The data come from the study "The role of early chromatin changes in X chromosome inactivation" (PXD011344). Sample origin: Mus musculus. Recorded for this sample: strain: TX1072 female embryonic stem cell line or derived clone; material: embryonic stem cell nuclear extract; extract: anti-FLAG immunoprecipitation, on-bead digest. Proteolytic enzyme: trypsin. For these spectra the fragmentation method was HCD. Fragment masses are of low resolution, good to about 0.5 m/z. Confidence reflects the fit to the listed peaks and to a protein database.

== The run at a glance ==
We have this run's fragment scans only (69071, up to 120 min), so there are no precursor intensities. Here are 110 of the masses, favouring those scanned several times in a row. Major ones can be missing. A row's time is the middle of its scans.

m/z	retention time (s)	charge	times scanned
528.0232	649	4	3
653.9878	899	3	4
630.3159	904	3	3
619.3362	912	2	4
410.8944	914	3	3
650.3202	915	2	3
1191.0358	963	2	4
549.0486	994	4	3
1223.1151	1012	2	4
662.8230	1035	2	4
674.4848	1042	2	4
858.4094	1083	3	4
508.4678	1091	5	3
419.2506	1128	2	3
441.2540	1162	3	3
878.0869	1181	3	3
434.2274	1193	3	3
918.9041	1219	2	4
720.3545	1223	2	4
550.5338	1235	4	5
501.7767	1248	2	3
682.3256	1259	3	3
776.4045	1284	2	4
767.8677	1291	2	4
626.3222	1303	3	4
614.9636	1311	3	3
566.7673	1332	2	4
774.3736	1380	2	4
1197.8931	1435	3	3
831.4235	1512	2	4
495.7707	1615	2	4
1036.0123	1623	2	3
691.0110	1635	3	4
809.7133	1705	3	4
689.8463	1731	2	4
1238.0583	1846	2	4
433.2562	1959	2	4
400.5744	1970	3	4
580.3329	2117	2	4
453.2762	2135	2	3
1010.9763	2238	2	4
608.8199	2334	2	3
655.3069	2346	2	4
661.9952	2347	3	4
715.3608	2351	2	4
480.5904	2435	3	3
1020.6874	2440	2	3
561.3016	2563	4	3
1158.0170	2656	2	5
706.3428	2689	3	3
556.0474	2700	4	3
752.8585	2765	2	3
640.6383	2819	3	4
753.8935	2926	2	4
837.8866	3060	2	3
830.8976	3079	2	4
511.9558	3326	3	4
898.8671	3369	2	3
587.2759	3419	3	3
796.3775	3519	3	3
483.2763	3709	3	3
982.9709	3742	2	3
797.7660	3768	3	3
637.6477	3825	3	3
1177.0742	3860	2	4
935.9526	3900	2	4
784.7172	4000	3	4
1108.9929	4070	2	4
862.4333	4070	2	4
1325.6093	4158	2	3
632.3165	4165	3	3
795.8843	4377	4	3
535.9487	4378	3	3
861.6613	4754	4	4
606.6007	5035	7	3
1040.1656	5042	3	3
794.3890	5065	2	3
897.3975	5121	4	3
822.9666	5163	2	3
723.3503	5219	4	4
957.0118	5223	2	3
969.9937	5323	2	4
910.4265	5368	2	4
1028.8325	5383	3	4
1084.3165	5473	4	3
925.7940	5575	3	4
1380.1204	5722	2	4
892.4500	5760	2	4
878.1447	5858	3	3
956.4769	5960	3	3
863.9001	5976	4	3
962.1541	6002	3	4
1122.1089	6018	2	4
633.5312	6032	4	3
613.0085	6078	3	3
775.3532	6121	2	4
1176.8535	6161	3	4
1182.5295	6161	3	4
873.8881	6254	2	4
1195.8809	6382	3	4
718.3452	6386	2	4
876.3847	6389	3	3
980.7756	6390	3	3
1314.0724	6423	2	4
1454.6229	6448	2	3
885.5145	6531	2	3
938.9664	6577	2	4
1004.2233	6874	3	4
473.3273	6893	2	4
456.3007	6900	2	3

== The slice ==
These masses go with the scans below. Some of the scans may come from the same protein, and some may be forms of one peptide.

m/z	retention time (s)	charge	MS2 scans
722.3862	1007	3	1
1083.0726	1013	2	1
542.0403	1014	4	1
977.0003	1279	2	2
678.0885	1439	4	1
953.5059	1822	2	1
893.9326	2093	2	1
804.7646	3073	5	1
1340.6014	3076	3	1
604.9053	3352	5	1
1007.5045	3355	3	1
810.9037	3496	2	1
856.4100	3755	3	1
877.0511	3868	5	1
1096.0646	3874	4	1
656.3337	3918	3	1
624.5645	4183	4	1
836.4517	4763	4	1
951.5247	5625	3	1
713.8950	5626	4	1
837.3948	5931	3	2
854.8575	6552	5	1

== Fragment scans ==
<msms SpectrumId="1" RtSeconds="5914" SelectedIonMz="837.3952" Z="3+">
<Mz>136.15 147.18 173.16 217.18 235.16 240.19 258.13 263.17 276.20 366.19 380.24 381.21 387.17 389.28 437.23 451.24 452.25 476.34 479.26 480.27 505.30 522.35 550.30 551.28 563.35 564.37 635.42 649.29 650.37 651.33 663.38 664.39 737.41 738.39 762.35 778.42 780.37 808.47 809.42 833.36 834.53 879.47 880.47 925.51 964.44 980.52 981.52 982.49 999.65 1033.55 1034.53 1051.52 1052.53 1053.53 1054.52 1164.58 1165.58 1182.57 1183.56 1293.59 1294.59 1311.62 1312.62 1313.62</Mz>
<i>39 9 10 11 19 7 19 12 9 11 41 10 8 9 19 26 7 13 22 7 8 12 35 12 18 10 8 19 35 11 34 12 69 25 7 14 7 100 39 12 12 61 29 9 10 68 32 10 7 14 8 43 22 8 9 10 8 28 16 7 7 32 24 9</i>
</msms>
Best match: unidentified

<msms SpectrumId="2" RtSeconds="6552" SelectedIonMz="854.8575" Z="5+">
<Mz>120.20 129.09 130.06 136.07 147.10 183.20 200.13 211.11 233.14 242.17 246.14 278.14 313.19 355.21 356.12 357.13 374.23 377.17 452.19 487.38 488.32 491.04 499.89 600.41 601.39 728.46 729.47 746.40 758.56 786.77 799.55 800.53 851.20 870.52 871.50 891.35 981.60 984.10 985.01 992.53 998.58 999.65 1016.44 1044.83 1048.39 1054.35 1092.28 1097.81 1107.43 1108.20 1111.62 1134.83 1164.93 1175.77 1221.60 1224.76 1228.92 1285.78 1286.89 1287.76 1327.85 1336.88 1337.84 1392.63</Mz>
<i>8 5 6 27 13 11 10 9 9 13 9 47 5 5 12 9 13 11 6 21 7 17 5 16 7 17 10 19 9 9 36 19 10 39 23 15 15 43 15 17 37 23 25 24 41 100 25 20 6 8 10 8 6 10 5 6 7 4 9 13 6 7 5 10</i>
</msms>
Best match: YNVSQLEEWLRDKNLMNSGAKETLEPLIQAAQLLQVK
Conf.: 90%
Peak identities: 147.10 is y1 | 246.14 is y2 | 374.23 is y3 | 487.38 is y4 | 600.41 is y5 | 728.46 is y6 | 799.55 is y7 | 870.52 is y8 | 998.58 is y9 | 499.89 is y9²⁺ | 1111.62 is y10 | 1224.76 is y11 | 278.14 is b2 | 377.17 is b3 | 984.10 is b25³⁺ | 1054.35 is b27³⁺ | 129.09 is y1-H2O | 130.06 is y1-NH3 | 981.60 is y9-NH3 | 136.07 is Imm-Y | 488.32 is y4 isotope | 601.39 is y5 isotope | 729.47 is y6 isotope | 800.53 is y7 isotope | 871.50 is y8 isotope | 999.65 is y9 isotope

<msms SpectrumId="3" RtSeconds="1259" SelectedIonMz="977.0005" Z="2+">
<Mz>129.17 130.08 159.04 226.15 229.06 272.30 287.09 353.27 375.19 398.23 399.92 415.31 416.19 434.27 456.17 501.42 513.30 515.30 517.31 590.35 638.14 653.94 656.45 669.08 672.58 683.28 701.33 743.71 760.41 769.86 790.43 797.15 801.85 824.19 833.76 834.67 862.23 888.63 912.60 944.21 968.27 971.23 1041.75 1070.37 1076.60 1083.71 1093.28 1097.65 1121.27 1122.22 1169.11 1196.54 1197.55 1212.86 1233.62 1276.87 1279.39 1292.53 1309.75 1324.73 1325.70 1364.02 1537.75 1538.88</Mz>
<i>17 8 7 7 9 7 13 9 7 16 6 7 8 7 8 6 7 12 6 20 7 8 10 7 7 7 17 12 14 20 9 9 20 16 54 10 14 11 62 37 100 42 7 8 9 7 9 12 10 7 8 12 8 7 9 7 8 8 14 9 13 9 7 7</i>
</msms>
Best match: not identified

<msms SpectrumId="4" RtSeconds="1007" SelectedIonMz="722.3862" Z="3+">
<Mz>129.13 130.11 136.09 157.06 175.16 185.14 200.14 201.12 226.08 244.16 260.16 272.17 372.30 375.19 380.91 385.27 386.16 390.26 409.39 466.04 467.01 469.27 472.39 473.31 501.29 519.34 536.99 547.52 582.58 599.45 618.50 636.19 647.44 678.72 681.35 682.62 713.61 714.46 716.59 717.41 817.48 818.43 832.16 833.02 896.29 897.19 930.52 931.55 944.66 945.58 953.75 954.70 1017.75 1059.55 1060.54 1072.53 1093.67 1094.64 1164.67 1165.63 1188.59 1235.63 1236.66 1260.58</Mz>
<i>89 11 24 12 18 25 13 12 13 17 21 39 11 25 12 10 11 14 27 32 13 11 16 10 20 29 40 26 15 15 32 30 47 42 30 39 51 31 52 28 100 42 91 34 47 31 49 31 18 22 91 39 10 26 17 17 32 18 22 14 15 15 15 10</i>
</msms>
Best match: MKDKGEIAQAYIGLKETNR
Conf.: 99%
Peak identities: 175.16 is y1 | 390.26 is y3 | 519.34 is y4 | 647.44 is y5 | 380.91 is y6²⁺ | 817.48 is y7 | 409.39 is y7²⁺ | 930.52 is y8 | 466.04 is y8²⁺ | 1093.67 is y9 | 547.52 is y9²⁺ | 1164.67 is y10 | 682.62 is y12²⁺ | 832.16 is y15²⁺ | 896.29 is y16²⁺ | 953.75 is y17²⁺ | 636.19 is y17³⁺ | 1017.75 is y18²⁺ | 678.72 is y18³⁺ | 260.16 is b2 | 375.19 is b3 | 1072.53 is b10 | 536.99 is b10²⁺ | 1235.63 is b11 | 618.50 is b11²⁺ | 372.30 is y3-H2O | 944.66 is y17-H2O²⁺ | 501.29 is b9²⁺ or y4-H2O | 716.59 is precursor-H2O³⁺ | 136.09 is Imm-Y | 818.43 is y7 isotope | 931.55 is y8 isotope | 1094.64 is y9 isotope | 1165.63 is y10 isotope

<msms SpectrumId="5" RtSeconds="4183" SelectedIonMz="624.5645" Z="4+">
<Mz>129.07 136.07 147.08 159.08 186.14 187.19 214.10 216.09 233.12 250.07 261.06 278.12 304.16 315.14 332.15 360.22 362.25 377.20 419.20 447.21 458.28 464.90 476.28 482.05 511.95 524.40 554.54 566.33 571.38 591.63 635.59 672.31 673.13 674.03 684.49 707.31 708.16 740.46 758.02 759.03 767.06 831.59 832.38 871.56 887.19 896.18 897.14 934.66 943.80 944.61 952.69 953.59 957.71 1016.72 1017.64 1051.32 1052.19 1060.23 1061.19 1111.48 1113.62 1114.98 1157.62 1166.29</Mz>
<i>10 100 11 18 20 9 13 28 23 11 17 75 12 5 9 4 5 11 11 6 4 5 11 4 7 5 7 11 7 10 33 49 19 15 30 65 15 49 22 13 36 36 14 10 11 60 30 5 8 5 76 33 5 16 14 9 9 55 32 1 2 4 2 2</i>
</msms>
Compared with scan 2, the neutral mass is about 1775.02 Da lighter. The peaks in common include that scan's b2, b3 and y1.
Best match: YNVSQLEEWLRDKNLMNSGAK
Conf.: 99%
Peak identities: 147.08 is y1 | 362.25 is y4 | 476.28 is y5 | 304.16 is y6²⁺ | 767.06 is y13²⁺ | 511.95 is y13³⁺ | 896.18 is y15²⁺ | 952.69 is y16²⁺ | 635.59 is y16³⁺ | 1016.72 is y17²⁺ | 1060.23 is y18²⁺ | 707.31 is y18³⁺ | 740.46 is y19³⁺ | 278.12 is b2 | 377.20 is b3 | 129.07 is y1-H2O | 458.28 is y5-H2O | 1157.62 is y20-H2O²⁺ | 261.06 is b2-NH3 | 447.21 is b4-NH3 | 250.07 is a2 | 831.59 is y14²⁺ or b13²⁺ | 136.07 is Imm-Y | 159.08 is Imm-W

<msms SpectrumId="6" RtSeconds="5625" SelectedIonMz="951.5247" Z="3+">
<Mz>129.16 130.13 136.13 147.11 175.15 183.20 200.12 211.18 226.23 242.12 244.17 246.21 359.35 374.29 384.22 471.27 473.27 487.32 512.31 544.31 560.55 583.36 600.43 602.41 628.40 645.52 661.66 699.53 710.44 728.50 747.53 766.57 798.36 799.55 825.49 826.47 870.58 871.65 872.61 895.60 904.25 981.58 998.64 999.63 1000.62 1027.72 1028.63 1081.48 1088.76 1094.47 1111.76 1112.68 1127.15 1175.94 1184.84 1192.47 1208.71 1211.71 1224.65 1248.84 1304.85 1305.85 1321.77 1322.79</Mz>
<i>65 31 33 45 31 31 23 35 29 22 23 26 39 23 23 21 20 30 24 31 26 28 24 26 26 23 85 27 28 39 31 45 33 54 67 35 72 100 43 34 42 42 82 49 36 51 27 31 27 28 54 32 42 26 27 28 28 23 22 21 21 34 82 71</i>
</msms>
Against scan 2, this peptide measures about 1417.70 Da lighter. Shared peaks include scan 2's y4, y5, y6, y7, y8, y9, y10 and y11.
Best match: DKNLMNSGAKETLEPLIQAAQLLQVK
Conf.: 99%
Peak identities: 147.11 is y1 | 246.21 is y2 | 374.29 is y3 | 487.32 is y4 | 600.43 is y5 | 728.50 is y6 | 799.55 is y7 | 870.58 is y8 | 998.64 is y9 | 1111.76 is y10 | 1224.65 is y11 | 1321.77 is y12 | 244.17 is b2 | 471.27 is b4 | 602.41 is b5 | 645.52 is b12²⁺ | 766.57 is b14²⁺ | 871.65 is b16²⁺ | 1027.72 is b19²⁺ | 1127.15 is b21²⁺ | 129.16 is y1-H2O | 583.36 is y5-NH3 | 710.44 is y6-H2O | 226.23 is b2-H2O | 661.66 is y12²⁺ or b18³⁺ | 999.63 is y9 isotope | 1112.68 is y10 isotope | 1322.79 is y12 isotope

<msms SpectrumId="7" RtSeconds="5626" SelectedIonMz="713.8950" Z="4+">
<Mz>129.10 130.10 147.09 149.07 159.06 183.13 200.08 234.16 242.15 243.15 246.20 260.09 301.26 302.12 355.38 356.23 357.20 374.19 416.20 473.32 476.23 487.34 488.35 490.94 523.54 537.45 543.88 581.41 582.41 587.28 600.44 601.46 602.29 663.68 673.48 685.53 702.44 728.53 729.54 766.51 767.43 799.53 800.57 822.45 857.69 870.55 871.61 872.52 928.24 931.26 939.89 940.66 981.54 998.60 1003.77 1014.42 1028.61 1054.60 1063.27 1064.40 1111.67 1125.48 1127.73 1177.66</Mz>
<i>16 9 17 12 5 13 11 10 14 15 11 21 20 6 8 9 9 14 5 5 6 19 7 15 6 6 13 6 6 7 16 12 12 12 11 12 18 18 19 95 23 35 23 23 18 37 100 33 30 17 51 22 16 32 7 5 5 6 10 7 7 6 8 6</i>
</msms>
Same neutral mass as scan 6, at another charge and at about the same time. Recurring here: scan 6's y3, y4, y5, y6, y7, y8, y9 and y10.
Best match: DKNLMNSGAKETLEPLIQAAQLLQVK
Conf.: 99%
Peak identities: 147.09 is y1 | 246.20 is y2 | 374.19 is y3 | 487.34 is y4 | 600.44 is y5 | 728.53 is y6 | 799.53 is y7 | 870.55 is y8 | 998.60 is y9 | 1111.67 is y10 | 766.51 is b14²⁺ | 543.88 is b15³⁺ | 871.61 is b16²⁺ | 928.24 is b17²⁺ | 685.53 is b19³⁺ | 1063.27 is b20²⁺ | 129.10 is y1-H2O | 356.23 is y3-H2O | 582.41 is y5-H2O | 981.54 is y9-NH3 | 488.35 is y4 isotope | 800.57 is y7 isotope

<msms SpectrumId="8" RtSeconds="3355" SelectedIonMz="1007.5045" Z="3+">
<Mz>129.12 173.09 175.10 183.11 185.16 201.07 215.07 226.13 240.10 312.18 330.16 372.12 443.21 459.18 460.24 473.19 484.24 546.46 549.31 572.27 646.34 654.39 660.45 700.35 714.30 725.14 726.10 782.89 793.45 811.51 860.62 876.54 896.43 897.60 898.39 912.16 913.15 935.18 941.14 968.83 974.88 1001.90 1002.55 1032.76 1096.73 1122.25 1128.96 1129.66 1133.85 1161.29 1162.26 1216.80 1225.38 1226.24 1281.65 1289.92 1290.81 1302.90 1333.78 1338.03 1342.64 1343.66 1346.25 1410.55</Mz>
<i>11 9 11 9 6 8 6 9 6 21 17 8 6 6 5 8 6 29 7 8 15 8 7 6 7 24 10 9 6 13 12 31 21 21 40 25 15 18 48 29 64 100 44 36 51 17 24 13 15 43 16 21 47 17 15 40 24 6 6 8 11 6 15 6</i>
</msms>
Best match: VTELEQEKQLMQDELDRKEEQVFR
Conf.: 99%
Peak identities: 175.10 is y1 | 549.31 is y4 | 546.46 is y8²⁺ | 725.14 is y11²⁺ | 782.89 is y12²⁺ | 912.16 is y14²⁺ | 646.34 is y15³⁺ | 1032.76 is y16²⁺ | 1096.73 is y17²⁺ | 1161.29 is y18²⁺ | 1225.38 is y19²⁺ | 1289.92 is y20²⁺ | 1346.25 is y21²⁺ | 1410.55 is y22²⁺ | 941.14 is y22³⁺ | 974.88 is y23³⁺ | 201.07 is b2 | 330.16 is b3 | 443.21 is b4 | 572.27 is b5 | 700.35 is b6 | 183.11 is b2-H2O | 312.18 is b3-H2O | 173.09 is a2 | 1001.90 is precursor-H2O³⁺

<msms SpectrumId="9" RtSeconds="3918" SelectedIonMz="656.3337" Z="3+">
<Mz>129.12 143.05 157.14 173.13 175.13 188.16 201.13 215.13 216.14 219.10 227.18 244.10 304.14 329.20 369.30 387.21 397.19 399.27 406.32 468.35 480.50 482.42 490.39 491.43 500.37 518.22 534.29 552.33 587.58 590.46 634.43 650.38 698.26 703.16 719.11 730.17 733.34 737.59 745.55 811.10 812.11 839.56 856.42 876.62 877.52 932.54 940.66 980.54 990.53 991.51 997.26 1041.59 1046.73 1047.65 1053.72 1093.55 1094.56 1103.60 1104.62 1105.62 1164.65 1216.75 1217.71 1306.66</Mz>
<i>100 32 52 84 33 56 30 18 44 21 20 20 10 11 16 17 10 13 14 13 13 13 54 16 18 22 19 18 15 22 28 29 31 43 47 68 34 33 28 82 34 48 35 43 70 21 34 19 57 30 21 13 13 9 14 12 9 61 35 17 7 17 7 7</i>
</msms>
Best match: NTMTDSTILLEDVQKMK
Conf.: 99%
Peak identities: 406.32 is y3 | 534.29 is y4 | 877.52 is y7 | 990.53 is y8 | 1103.60 is y9 | 552.33 is y9²⁺ | 1216.75 is y10 | 703.16 is y12²⁺ | 811.10 is y14²⁺ | 876.62 is y15²⁺ | 216.14 is b2 | 129.12 is y1-H2O | 329.20 is b3-H2O | 733.34 is b7-H2O | 480.50 is b9-H2O²⁺ | 188.16 is a2 | 1306.66 is a12 | 991.51 is y8 isotope | 1104.62 is y9 isotope | 1217.71 is y10 isotope

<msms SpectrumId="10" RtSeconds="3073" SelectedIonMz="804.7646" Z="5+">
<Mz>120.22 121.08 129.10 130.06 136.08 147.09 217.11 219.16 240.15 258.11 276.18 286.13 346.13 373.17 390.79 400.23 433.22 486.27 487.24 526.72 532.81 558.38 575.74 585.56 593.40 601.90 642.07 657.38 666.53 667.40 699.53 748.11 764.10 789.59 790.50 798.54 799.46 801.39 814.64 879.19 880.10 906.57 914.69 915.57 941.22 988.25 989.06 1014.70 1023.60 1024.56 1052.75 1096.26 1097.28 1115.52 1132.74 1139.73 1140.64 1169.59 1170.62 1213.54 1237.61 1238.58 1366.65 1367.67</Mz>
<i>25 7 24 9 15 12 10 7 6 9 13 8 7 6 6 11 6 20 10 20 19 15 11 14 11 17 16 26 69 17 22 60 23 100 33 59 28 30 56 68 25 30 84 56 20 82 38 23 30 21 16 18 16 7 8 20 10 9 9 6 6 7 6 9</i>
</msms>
Best match: RTDSTHSSNESEYTFSSEFAETEDIAPRTEEPIEK
Conf.: 99%
Peak identities: 147.09 is y1 | 276.18 is y2 | 486.27 is y4 | 1169.59 is y10 | 585.56 is y10²⁺ | 642.07 is y11²⁺ | 699.53 is y12²⁺ | 764.10 is y13²⁺ | 814.64 is y14²⁺ | 879.19 is y15²⁺ | 914.69 is y16²⁺ | 988.25 is y17²⁺ | 1052.75 is y18²⁺ | 1096.26 is y19²⁺ | 1139.73 is y20²⁺ | 1213.54 is y21²⁺ | 258.11 is b2 | 373.17 is b3 | 1115.52 is b10 | 558.38 is b10²⁺ | 601.90 is b11²⁺ | 666.53 is b12²⁺ | 748.11 is b13²⁺ | 1023.60 is b18²⁺ | 1132.74 is b20²⁺ | 240.15 is b2-H2O | 1014.70 is b18-H2O²⁺ | 1238.58 is b22-H2O²⁺ | 129.10 is a1 or y1-H2O | 798.54 is b14²⁺ or b21³⁺ | 801.39 is precursor-H2O⁵⁺ | 120.22 is Imm-F | 136.08 is Imm-Y

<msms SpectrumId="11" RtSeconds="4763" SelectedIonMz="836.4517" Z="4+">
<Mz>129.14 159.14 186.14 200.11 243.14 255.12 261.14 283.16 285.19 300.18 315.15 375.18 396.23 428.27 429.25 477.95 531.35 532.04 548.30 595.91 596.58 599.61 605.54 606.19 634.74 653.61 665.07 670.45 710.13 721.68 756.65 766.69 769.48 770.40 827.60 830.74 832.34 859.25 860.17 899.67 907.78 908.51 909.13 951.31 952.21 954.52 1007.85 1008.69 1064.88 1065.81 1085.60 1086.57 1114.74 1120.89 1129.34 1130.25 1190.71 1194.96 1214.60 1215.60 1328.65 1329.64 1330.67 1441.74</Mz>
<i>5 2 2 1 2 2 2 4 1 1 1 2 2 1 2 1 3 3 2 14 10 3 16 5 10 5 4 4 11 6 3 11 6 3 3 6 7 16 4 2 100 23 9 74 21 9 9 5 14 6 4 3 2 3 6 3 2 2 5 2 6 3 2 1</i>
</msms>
Best match: KIGELEVGQMENISPGQIIDEPIRPVNIPR selected as M+1
Conf.: 45%
Runners-up: KIGELEVGQMENISPGQ[+0.9840]IIDEPIRPVNIPR - 35%
Peak identities, assuming the first: 531.35 is y9²⁺ | 1190.71 is y10 | 595.91 is y10²⁺ | 653.61 is y11²⁺ | 766.69 is y13²⁺ | 830.74 is y14²⁺ | 859.25 is y15²⁺ | 907.78 is y16²⁺ | 605.54 is y16³⁺ | 951.31 is y17²⁺ | 634.74 is y17³⁺ | 1007.85 is y18²⁺ | 1064.88 is y19²⁺ | 1129.34 is y20²⁺ | 428.27 is b4 | 670.45 is b6 | 769.48 is b7 | 954.52 is b9 | 1085.60 is b10 | 1214.60 is b11 | 1328.65 is b12 | 665.07 is b12²⁺ | 1441.74 is b13 | 710.13 is y12²⁺ or y19³⁺ | 770.40 is b7 isotope | 1086.57 is b10 isotope | 1215.60 is b11 isotope | 1329.64 is b12 isotope

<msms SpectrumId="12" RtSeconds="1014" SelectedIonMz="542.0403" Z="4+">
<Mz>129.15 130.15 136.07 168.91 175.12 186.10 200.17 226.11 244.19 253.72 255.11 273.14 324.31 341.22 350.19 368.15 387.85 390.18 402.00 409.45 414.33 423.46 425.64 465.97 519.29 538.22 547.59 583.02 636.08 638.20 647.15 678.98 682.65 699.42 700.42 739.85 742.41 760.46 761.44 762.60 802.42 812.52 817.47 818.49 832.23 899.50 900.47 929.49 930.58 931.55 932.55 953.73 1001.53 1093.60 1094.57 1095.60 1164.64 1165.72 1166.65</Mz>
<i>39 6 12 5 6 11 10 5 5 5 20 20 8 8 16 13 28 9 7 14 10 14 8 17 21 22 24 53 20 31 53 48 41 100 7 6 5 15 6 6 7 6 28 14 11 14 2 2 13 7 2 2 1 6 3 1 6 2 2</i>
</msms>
The same neutral mass as scan 4, at another charge and at about the same time. The peaks in common include that scan's y9, y9²⁺, y10, y12²⁺, y15²⁺, y17²⁺, y17³⁺ and y18³⁺.
Best match: MKDKGEIAQAYIGLKETNR
Conf.: 99%
Peak identities: 175.12 is y1 | 390.18 is y3 | 519.29 is y4 | 324.31 is y5²⁺ | 760.46 is y6 | 817.47 is y7 | 409.45 is y7²⁺ | 930.58 is y8 | 465.97 is y8²⁺ | 1093.60 is y9 | 547.59 is y9²⁺ | 1164.64 is y10 | 583.02 is y10²⁺ | 647.15 is y11²⁺ | 682.65 is y12²⁺ | 832.23 is y15²⁺ | 953.73 is y17²⁺ | 636.08 is y17³⁺ | 678.98 is y18³⁺ | 802.42 is b7 | 1001.53 is b9 | 742.41 is y6-H2O | 136.07 is Imm-Y | 761.44 is y6 isotope | 818.49 is y7 isotope | 931.55 is y8 isotope | 1094.57 is y9 isotope | 1165.72 is y10 isotope

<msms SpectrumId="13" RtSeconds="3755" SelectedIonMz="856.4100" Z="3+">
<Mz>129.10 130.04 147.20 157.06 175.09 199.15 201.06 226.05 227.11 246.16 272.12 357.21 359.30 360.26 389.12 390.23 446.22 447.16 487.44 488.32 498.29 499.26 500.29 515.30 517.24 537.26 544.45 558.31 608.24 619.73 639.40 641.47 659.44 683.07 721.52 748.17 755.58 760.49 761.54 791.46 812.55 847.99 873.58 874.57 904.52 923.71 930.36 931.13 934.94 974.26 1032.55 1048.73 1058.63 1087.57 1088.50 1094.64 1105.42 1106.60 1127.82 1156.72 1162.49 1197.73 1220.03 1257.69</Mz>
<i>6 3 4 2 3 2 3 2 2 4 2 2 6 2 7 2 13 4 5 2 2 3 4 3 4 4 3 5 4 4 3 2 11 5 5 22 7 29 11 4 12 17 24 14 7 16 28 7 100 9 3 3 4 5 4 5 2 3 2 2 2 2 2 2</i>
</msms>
Best match: KKTDDDAEAICS[-18.0106]M[+15.9949]CNALTTAQIVK
Conf.: 75%
Peak identities: 147.20 is y1 | 246.16 is y2 | 359.30 is y3 | 487.44 is y4 | 558.31 is y5 | 659.44 is y6 | 760.49 is y7 | 873.58 is y8 | 1058.63 is y10 | 1087.57 is b10 | 544.45 is b10²⁺ | 755.58 is b14²⁺ | 812.55 is b15²⁺ | 847.99 is b16²⁺ | 904.52 is b17²⁺ | 641.47 is y6-H2O | 360.26 is y3 isotope | 761.54 is y7 isotope | 874.57 is y8 isotope | 1088.50 is b10 isotope

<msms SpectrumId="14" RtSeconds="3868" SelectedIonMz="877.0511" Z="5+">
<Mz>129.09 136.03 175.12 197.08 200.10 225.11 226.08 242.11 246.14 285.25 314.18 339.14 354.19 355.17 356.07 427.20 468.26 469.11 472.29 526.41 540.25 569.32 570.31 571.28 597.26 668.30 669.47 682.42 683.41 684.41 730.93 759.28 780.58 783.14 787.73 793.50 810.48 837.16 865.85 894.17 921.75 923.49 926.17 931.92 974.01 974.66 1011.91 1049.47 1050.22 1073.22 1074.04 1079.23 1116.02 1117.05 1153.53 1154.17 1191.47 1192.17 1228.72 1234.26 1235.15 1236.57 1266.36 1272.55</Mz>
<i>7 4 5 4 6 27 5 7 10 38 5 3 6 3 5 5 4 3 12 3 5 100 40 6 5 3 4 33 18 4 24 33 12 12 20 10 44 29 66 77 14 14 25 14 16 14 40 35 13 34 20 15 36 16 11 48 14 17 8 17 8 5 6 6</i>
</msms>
Best match: SHENEAEALRGEIQSLKEENNRQQQLLAQNLQLPPEAR
Conf.: 99%
Peak identities: 175.12 is y1 | 246.14 is y2 | 472.29 is y4 | 569.32 is y5 | 285.25 is y5²⁺ | 682.42 is y6 | 810.48 is y7 | 923.49 is y8 | 225.11 is b2 | 354.19 is b3 | 468.26 is b4 | 597.26 is b5 | 668.30 is b6 | 783.14 is b14²⁺ | 974.01 is b25³⁺ | 1049.47 is b27³⁺ | 1073.22 is b28³⁺ | 1191.47 is b31³⁺ | 1234.26 is b32³⁺ | 793.50 is y7-NH3 | 197.08 is a2 | 1011.91 is b26³⁺ or b18²⁺ | 1116.02 is y19²⁺ or b29³⁺ | 570.31 is y5 isotope | 683.41 is y6 isotope

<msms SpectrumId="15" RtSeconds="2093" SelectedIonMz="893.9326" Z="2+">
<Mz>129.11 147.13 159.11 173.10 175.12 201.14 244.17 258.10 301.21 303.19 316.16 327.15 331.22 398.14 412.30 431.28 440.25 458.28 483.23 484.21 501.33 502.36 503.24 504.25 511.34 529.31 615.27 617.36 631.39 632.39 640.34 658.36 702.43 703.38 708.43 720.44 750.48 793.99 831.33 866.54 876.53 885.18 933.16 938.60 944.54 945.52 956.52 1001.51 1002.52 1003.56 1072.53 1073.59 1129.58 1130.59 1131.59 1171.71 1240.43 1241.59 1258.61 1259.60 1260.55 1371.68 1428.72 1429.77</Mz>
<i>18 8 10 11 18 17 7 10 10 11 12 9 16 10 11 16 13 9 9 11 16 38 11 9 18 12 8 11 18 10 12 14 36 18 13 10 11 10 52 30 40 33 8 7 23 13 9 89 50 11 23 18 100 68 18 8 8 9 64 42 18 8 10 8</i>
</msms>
Best match: AEGTGLEGAGLEAEAQQR
Conf.: 99%
Peak identities: 175.12 is y1 | 303.19 is y2 | 431.28 is y3 | 502.36 is y4 | 631.39 is y5 | 702.43 is y6 | 831.33 is y7 | 944.54 is y8 | 1001.51 is y9 | 1072.53 is y10 | 1129.58 is y11 | 1258.61 is y12 | 1371.68 is y13 | 1428.72 is y14 | 793.99 is y16²⁺ | 201.14 is b2 | 258.10 is b3 | 529.31 is b6 | 658.36 is b7 | 956.52 is b11 | 484.21 is y4-H2O | 1241.59 is y12-NH3 | 398.14 is b5-H2O | 511.34 is b6-H2O | 640.34 is b7-H2O | 938.60 is b11-H2O | 173.10 is a2 | 331.22 is a4 | 501.33 is a6 or y9²⁺ | 885.18 is precursor-H2O²⁺ | 503.24 is y4 isotope | 703.38 is y6 isotope | 945.52 is y8 isotope | 1002.52 is y9 isotope | 1073.59 is y10 isotope | 1130.59 is y11 isotope | 1259.60 is y12 isotope | 1429.77 is y14 isotope

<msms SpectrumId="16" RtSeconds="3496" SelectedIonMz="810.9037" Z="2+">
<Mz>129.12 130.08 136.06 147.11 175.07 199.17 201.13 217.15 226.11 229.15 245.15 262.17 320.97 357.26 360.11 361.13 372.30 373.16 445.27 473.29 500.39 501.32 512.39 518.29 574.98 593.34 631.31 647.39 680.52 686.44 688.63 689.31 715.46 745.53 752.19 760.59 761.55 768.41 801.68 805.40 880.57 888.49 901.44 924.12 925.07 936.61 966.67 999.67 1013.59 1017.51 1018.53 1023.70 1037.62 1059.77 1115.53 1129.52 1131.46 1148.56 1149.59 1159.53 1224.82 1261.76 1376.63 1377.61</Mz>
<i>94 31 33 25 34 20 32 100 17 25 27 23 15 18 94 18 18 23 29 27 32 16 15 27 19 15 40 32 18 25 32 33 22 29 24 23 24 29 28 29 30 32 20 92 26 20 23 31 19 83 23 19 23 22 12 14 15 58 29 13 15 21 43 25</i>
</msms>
Best match: MIDLMEQLEKQDK
Conf.: 99%
Peak identities: 147.11 is y1 | 262.17 is y2 | 518.29 is y4 | 647.39 is y5 | 888.49 is y7 | 1017.51 is y8 | 1148.56 is y9 | 574.98 is y9²⁺ | 1261.76 is y10 | 631.31 is y10²⁺ | 1376.63 is y11 | 689.31 is y11²⁺ | 745.53 is y12²⁺ | 245.15 is b2 | 360.11 is b3 | 473.29 is b4 | 129.12 is y1-H2O | 373.16 is y3-NH3 | 217.15 is a2 | 445.27 is a4 | 361.13 is b3 isotope | 1018.53 is y8 isotope | 1149.59 is y9 isotope | 1377.61 is y11 isotope

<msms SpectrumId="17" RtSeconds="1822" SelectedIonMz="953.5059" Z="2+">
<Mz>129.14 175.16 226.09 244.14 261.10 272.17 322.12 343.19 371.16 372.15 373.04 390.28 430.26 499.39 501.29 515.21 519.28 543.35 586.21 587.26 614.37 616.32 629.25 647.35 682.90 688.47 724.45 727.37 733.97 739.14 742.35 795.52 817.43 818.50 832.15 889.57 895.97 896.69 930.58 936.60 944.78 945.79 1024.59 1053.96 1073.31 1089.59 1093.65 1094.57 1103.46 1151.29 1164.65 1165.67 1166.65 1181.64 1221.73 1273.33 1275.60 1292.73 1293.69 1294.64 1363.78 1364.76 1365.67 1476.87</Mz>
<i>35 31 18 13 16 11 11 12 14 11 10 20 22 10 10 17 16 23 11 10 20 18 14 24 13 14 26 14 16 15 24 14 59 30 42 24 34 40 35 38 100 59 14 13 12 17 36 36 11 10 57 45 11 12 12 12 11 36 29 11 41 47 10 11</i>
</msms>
Against scan 12, the neutral mass is about 259.13 Da lighter. Shared peaks include scan 12's y1, y3, y4, y7, y8, y9, y10 and y15²⁺. Moved by the same mass: scan 12's b7 to 543.35 (b5 here), b9 to 742.35 (b7 here).
Best match: DKGEIAQAYIGLKETNR
Conf.: 99%
Peak identities: 175.16 is y1 | 390.28 is y3 | 519.28 is y4 | 647.35 is y5 | 817.43 is y7 | 930.58 is y8 | 1093.65 is y9 | 1164.65 is y10 | 1292.73 is y11 | 1363.78 is y12 | 1476.87 is y13 | 739.14 is y13²⁺ | 832.15 is y15²⁺ | 895.97 is y16²⁺ | 244.14 is b2 | 430.26 is b4 | 543.35 is b5 | 614.37 is b6 | 742.35 is b7 | 1089.59 is b10 | 272.17 is y2-NH3 | 501.29 is y4-H2O | 226.09 is b2-H2O | 724.45 is b7-H2O | 795.52 is b8-H2O | 944.78 is precursor-H2O²⁺ | 818.50 is y7 isotope | 1165.67 is y10 isotope | 1293.69 is y11 isotope

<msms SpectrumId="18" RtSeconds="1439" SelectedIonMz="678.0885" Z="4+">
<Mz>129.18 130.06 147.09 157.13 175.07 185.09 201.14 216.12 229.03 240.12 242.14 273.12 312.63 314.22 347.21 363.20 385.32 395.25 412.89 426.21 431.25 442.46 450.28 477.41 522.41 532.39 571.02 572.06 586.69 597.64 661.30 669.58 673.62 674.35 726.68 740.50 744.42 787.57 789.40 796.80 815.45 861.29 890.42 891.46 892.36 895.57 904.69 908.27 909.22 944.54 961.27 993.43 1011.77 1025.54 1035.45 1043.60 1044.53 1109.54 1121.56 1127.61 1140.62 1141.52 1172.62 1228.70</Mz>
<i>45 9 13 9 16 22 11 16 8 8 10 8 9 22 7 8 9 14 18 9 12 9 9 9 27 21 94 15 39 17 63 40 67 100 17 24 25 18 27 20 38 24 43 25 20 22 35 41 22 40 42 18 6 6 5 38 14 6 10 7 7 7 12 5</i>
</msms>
Best match: RSHENEAEALRGEIQSLKEENNR
Conf.: 99%
Peak identities: 175.07 is y1 | 532.39 is y4 | 661.30 is y5 | 789.40 is y6 | 395.25 is y6²⁺ | 586.69 is y15³⁺ | 1043.60 is y18²⁺ | 312.63 is b5²⁺ | 412.89 is b7²⁺ | 477.41 is b8²⁺ | 740.50 is b13²⁺ | 796.80 is b14²⁺ | 861.29 is b15²⁺ | 904.69 is b16²⁺ | 961.27 is b17²⁺ | 157.13 is y1-H2O | 363.20 is b3-H2O | 895.57 is b16-H2O²⁺ | 129.18 is a1 | 216.12 is a2 | 1109.54 is a10 | 673.62 is precursor-H2O⁴⁺

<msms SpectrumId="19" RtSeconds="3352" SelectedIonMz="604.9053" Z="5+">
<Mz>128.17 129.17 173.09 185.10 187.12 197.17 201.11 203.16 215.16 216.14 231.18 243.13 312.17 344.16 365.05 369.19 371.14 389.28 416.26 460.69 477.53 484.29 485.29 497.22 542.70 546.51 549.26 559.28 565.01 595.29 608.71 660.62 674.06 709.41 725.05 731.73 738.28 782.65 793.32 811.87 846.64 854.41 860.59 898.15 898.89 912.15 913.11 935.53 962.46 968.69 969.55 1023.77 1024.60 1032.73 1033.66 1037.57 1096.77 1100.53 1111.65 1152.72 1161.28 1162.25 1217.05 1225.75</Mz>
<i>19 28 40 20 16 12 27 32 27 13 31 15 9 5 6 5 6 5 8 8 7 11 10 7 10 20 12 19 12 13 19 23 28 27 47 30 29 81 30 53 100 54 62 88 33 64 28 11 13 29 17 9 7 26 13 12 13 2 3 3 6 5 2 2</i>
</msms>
The same neutral mass as scan 8, at another charge and at about the same time. Shared peaks include that scan's y4, y8²⁺, y11²⁺, y12²⁺, y14²⁺, y16²⁺, y17²⁺ and y18²⁺.
Best match: VTELEQEKQLMQDELDRKEEQVFR
Conf.: 99%
Peak identities: 549.26 is y4 | 935.53 is y7 | 546.51 is y8²⁺ | 660.62 is y10²⁺ | 725.05 is y11²⁺ | 782.65 is y12²⁺ | 846.64 is y13²⁺ | 565.01 is y13³⁺ | 912.15 is y14²⁺ | 968.69 is y15²⁺ | 1032.73 is y16²⁺ | 1096.77 is y17²⁺ | 731.73 is y17³⁺ | 1161.28 is y18²⁺ | 898.15 is y21³⁺ | 201.11 is b2 | 312.17 is b3-H2O | 898.89 is b15-H2O²⁺ | 173.09 is a2

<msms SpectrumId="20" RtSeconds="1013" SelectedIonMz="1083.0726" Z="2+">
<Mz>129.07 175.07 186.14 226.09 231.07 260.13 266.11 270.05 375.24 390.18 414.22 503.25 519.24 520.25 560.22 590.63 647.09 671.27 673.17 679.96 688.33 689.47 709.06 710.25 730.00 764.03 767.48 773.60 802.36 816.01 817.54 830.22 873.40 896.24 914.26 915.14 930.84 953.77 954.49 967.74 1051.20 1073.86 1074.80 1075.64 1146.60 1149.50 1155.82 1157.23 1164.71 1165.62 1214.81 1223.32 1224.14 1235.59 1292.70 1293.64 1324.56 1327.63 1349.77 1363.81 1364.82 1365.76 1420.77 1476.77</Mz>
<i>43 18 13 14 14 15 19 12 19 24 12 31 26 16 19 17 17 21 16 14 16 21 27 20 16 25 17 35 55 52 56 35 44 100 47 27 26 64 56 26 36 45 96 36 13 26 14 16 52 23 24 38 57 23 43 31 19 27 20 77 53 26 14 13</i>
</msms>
The same neutral mass as scan 12, at another charge and at about the same time. The peaks in common include scan 12's b7, y1, y3, y4, y7, y10 and y17²⁺.
Best match: MKDKGEIAQAYIGLKETNR
Conf.: 99%
Peak identities: 175.07 is y1 | 390.18 is y3 | 519.24 is y4 | 817.54 is y7 | 1164.71 is y10 | 1292.70 is y11 | 1363.81 is y12 | 1476.77 is y13 | 896.24 is y16²⁺ | 953.77 is y17²⁺ | 260.13 is b2 | 375.24 is b3 | 503.25 is b4 | 560.22 is b5 | 689.47 is b6 | 802.36 is b7 | 873.40 is b8 | 1235.59 is b11 | 1146.60 is y10-H2O | 671.27 is b6-H2O | 647.09 is y11²⁺ or y5 | 1073.86 is precursor-H2O²⁺ | 1165.62 is y10 isotope | 1293.64 is y11 isotope | 1364.82 is y12 isotope

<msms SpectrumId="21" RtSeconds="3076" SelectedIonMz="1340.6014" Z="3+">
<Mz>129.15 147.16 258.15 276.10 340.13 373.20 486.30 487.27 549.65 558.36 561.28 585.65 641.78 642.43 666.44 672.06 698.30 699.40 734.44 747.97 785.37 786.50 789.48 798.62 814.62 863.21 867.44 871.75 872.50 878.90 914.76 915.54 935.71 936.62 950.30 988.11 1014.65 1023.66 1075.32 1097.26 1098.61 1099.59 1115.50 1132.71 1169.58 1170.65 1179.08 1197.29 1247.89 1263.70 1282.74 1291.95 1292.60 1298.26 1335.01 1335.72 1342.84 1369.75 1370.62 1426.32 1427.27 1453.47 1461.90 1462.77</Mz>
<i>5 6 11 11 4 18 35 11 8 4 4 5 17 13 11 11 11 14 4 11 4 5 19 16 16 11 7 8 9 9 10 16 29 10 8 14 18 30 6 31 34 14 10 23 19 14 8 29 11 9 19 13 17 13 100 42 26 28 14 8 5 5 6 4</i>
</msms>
Same neutral mass as scan 10, in a different charge state and at about the same time. Shared peaks include scan 10's y4, y10, y11²⁺, y12²⁺, y14²⁺, y15²⁺, y16²⁺ and y17²⁺.
Best match: RTDSTHSSNESEYTFSSEFAETEDIAPRTEEPIEK
Conf.: 99%
Peak identities: 147.16 is y1 | 276.10 is y2 | 486.30 is y4 | 1098.61 is y9 | 1169.58 is y10 | 1282.74 is y11 | 641.78 is y11²⁺ | 699.40 is y12²⁺ | 814.62 is y14²⁺ | 878.90 is y15²⁺ | 914.76 is y16²⁺ | 988.11 is y17²⁺ | 1263.70 is y22²⁺ | 1453.47 is y25²⁺ | 258.15 is b2 | 373.20 is b3 | 561.28 is b5 | 698.30 is b6 | 785.37 is b7 | 872.50 is b8 | 1115.50 is b10 | 558.36 is b10²⁺ | 666.44 is b12²⁺ | 747.97 is b13²⁺ | 871.75 is b15²⁺ | 915.54 is b16²⁺ | 1023.66 is b18²⁺ | 1097.26 is b19²⁺ | 1132.71 is b20²⁺ | 1197.29 is b21²⁺ | 1247.89 is b22²⁺ | 1369.75 is b24²⁺ | 1426.32 is b25²⁺ | 1461.90 is b26²⁺ | 1179.08 is b31³⁺ | 1291.95 is b34³⁺ | 1014.65 is b18-H2O²⁺ | 798.62 is b14²⁺ or b21³⁺ | 1335.01 is precursor-H2O³⁺ | 487.27 is y4 isotope | 1099.59 is y9 isotope | 1170.65 is y10 isotope

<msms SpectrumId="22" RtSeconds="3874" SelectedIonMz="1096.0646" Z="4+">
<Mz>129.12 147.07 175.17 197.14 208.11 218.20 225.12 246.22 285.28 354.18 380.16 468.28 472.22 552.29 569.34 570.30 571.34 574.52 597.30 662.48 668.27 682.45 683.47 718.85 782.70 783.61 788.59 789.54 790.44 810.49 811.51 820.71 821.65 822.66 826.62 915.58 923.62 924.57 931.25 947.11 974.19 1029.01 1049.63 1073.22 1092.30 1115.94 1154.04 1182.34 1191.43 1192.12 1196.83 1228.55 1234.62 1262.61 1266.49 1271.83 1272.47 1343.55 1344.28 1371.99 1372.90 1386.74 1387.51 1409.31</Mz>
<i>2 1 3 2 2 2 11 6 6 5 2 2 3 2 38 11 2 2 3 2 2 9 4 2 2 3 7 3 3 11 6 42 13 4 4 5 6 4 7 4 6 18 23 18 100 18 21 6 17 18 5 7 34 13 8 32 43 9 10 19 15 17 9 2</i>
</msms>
Same neutral mass as scan 14, at another charge and at about the same time. The peaks in common include scan 14's y1, y2, y4, y5, y5²⁺, y6, y7 and y8.
Best match: SHENEAEALRGEIQSLKEENNRQQQLLAQNLQLPPEAR
Conf.: 99%
Peak identities: 175.17 is y1 | 246.22 is y2 | 472.22 is y4 | 569.34 is y5 | 285.28 is y5²⁺ | 682.45 is y6 | 810.49 is y7 | 923.62 is y8 | 1262.61 is y33³⁺ | 1343.55 is y35³⁺ | 1386.74 is y36³⁺ | 225.12 is b2 | 354.18 is b3 | 468.28 is b4 | 597.30 is b5 | 668.27 is b6 | 718.85 is b13²⁺ | 826.62 is b15²⁺ | 947.11 is b17²⁺ | 1049.63 is b27³⁺ | 1073.22 is b28³⁺ | 1154.04 is b30³⁺ | 1191.43 is b31³⁺ | 1271.83 is b33³⁺ | 1115.94 is b29³⁺ or y19²⁺ | 570.30 is y5 isotope | 683.47 is y6 isotope | 811.51 is y7 isotope | 924.57 is y8 isotope

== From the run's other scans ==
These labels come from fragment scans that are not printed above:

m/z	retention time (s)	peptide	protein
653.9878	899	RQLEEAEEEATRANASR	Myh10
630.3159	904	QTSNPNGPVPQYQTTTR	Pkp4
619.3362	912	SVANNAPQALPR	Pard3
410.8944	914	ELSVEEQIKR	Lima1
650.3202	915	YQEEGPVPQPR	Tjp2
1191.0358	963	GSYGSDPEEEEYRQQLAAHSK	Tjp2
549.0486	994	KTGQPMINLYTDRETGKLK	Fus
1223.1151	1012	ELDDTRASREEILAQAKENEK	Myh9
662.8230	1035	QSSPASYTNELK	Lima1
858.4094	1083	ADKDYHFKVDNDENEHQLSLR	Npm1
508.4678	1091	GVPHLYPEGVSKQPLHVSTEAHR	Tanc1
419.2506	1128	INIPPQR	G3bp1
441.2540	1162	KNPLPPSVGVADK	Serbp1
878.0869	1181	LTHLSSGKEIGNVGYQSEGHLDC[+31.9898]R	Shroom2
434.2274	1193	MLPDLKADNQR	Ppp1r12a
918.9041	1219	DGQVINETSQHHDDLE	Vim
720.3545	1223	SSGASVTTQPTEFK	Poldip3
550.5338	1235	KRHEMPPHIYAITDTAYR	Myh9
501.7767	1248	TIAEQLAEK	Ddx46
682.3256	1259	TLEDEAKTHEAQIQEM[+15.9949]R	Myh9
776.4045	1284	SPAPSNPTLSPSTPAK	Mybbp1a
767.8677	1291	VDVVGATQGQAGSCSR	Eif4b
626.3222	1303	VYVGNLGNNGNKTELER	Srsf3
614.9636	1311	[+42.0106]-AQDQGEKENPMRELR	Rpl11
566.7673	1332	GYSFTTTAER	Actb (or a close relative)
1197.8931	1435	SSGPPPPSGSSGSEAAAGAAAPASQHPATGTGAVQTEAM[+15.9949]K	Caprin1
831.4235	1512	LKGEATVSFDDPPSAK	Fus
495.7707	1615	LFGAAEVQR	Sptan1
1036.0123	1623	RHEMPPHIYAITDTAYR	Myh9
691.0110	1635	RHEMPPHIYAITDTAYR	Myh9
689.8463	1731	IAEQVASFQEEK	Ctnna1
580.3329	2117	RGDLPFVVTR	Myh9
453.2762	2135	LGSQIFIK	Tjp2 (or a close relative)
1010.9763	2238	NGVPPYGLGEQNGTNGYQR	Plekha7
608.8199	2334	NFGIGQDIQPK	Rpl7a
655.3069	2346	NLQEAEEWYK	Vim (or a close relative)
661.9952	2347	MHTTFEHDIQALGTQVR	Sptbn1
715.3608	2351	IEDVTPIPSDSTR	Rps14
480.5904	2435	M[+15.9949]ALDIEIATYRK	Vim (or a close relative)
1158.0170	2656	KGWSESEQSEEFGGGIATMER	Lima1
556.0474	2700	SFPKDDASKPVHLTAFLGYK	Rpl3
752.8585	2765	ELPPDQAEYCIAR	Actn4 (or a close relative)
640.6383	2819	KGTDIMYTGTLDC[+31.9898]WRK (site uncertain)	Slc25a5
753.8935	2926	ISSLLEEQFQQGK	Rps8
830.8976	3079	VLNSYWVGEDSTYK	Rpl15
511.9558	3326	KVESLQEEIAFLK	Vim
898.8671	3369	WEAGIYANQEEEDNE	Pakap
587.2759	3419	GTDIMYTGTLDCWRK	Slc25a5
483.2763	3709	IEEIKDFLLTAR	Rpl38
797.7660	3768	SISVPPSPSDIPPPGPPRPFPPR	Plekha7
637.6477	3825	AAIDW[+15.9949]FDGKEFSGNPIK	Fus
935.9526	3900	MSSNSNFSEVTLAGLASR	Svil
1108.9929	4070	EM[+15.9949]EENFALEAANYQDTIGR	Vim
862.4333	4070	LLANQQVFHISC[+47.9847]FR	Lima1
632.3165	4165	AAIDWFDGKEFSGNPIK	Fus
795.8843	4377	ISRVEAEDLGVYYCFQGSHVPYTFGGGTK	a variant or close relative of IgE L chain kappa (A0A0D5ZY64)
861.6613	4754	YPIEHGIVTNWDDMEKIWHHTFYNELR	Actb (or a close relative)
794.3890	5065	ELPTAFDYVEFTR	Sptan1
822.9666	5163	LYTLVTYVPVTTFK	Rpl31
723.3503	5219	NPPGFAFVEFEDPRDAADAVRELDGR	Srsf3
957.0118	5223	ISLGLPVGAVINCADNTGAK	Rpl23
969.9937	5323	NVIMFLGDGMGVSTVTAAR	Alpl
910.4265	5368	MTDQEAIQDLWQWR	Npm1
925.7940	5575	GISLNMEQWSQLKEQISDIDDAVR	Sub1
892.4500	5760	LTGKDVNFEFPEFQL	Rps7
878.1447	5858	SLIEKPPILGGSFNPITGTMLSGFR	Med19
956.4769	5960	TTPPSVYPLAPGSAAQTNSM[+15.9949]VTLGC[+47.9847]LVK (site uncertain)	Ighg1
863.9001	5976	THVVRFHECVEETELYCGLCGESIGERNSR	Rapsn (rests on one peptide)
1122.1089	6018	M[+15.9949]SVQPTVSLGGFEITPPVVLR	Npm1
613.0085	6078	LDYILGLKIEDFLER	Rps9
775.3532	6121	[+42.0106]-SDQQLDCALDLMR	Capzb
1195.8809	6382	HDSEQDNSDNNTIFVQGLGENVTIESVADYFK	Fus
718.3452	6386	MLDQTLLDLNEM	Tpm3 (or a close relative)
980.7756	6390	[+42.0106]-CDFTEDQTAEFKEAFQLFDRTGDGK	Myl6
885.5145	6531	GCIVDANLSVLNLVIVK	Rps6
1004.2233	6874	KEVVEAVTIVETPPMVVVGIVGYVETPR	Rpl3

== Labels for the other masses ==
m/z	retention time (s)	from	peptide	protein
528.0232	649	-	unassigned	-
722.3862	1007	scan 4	MKDKGEIAQAYIGLKETNR	Myo5a
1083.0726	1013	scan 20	MKDKGEIAQAYIGLKETNR	Myo5a
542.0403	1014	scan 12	MKDKGEIAQAYIGLKETNR	Myo5a
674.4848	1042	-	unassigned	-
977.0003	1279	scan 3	unassigned	-
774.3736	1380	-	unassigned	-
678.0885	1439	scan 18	RSHENEAEALRGEIQSLKEENNR	Myo5a
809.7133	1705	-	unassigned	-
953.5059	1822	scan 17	DKGEIAQAYIGLKETNR	Myo5a
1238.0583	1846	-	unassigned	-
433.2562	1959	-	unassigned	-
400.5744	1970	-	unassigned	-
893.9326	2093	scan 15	AEGTGLEGAGLEAEAQQR	Card10
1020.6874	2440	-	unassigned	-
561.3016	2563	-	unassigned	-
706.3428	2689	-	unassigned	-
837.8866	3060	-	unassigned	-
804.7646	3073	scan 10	RTDSTHSSNESEYTFSSEFAETEDIAPRTEEPIEK	Myo5a
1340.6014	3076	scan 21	RTDSTHSSNESEYTFSSEFAETEDIAPRTEEPIEK	Myo5a
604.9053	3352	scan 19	VTELEQEKQLMQDELDRKEEQVFR	Myo5a
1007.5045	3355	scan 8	VTELEQEKQLMQDELDRKEEQVFR	Myo5a
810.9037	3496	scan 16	MIDLMEQLEKQDK	Myo5a
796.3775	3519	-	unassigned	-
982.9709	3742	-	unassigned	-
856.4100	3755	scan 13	KKTDDDAEAICS[-18.0106]M[+15.9949]CNALTTAQIVK (uncertain)	Myo5a, if the peptide is right
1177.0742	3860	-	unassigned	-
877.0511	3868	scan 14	SHENEAEALRGEIQSLKEENNRQQQLLAQNLQLPPEAR	Myo5a
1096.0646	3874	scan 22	SHENEAEALRGEIQSLKEENNRQQQLLAQNLQLPPEAR	Myo5a
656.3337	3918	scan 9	NTMTDSTILLEDVQKMK	Myo5a
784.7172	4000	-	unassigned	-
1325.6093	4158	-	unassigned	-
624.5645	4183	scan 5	YNVSQLEEWLRDKNLMNSGAK	Myo5a
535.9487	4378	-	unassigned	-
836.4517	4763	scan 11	KIGELEVGQMENISPGQIIDEPIRPVNIPR selected as M+1 (only a guess)	Myo5a, if the peptide is right
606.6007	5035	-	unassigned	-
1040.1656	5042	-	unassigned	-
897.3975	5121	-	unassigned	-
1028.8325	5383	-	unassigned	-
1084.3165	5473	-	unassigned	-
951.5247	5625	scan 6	DKNLMNSGAKETLEPLIQAAQLLQVK	Myo5a
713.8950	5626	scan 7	DKNLMNSGAKETLEPLIQAAQLLQVK	Myo5a
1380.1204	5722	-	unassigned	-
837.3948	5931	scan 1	unassigned	-
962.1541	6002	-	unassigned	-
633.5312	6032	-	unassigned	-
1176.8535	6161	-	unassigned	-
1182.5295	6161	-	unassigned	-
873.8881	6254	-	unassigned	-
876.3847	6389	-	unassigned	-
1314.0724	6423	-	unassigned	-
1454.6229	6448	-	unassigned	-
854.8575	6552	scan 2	YNVSQLEEWLRDKNLMNSGAKETLEPLIQAAQLLQVK	Myo5a
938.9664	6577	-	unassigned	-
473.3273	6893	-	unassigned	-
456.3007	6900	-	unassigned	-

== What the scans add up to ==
- Scans 2, 4, 5, 6, 7, 8, 9, 10, 12, 14, 16, 17, 18, 19, 20, 21 and 22: 11 peptides of Unconventional myosin-Va (Myo5a, Q99104). These scans cover residues 1112-1146, 1162-1185, 1287-1320, 1331-1369, 1410-1422 and 1719-1755 of its 1853 residues. Scans 11 and 13 may belong here too.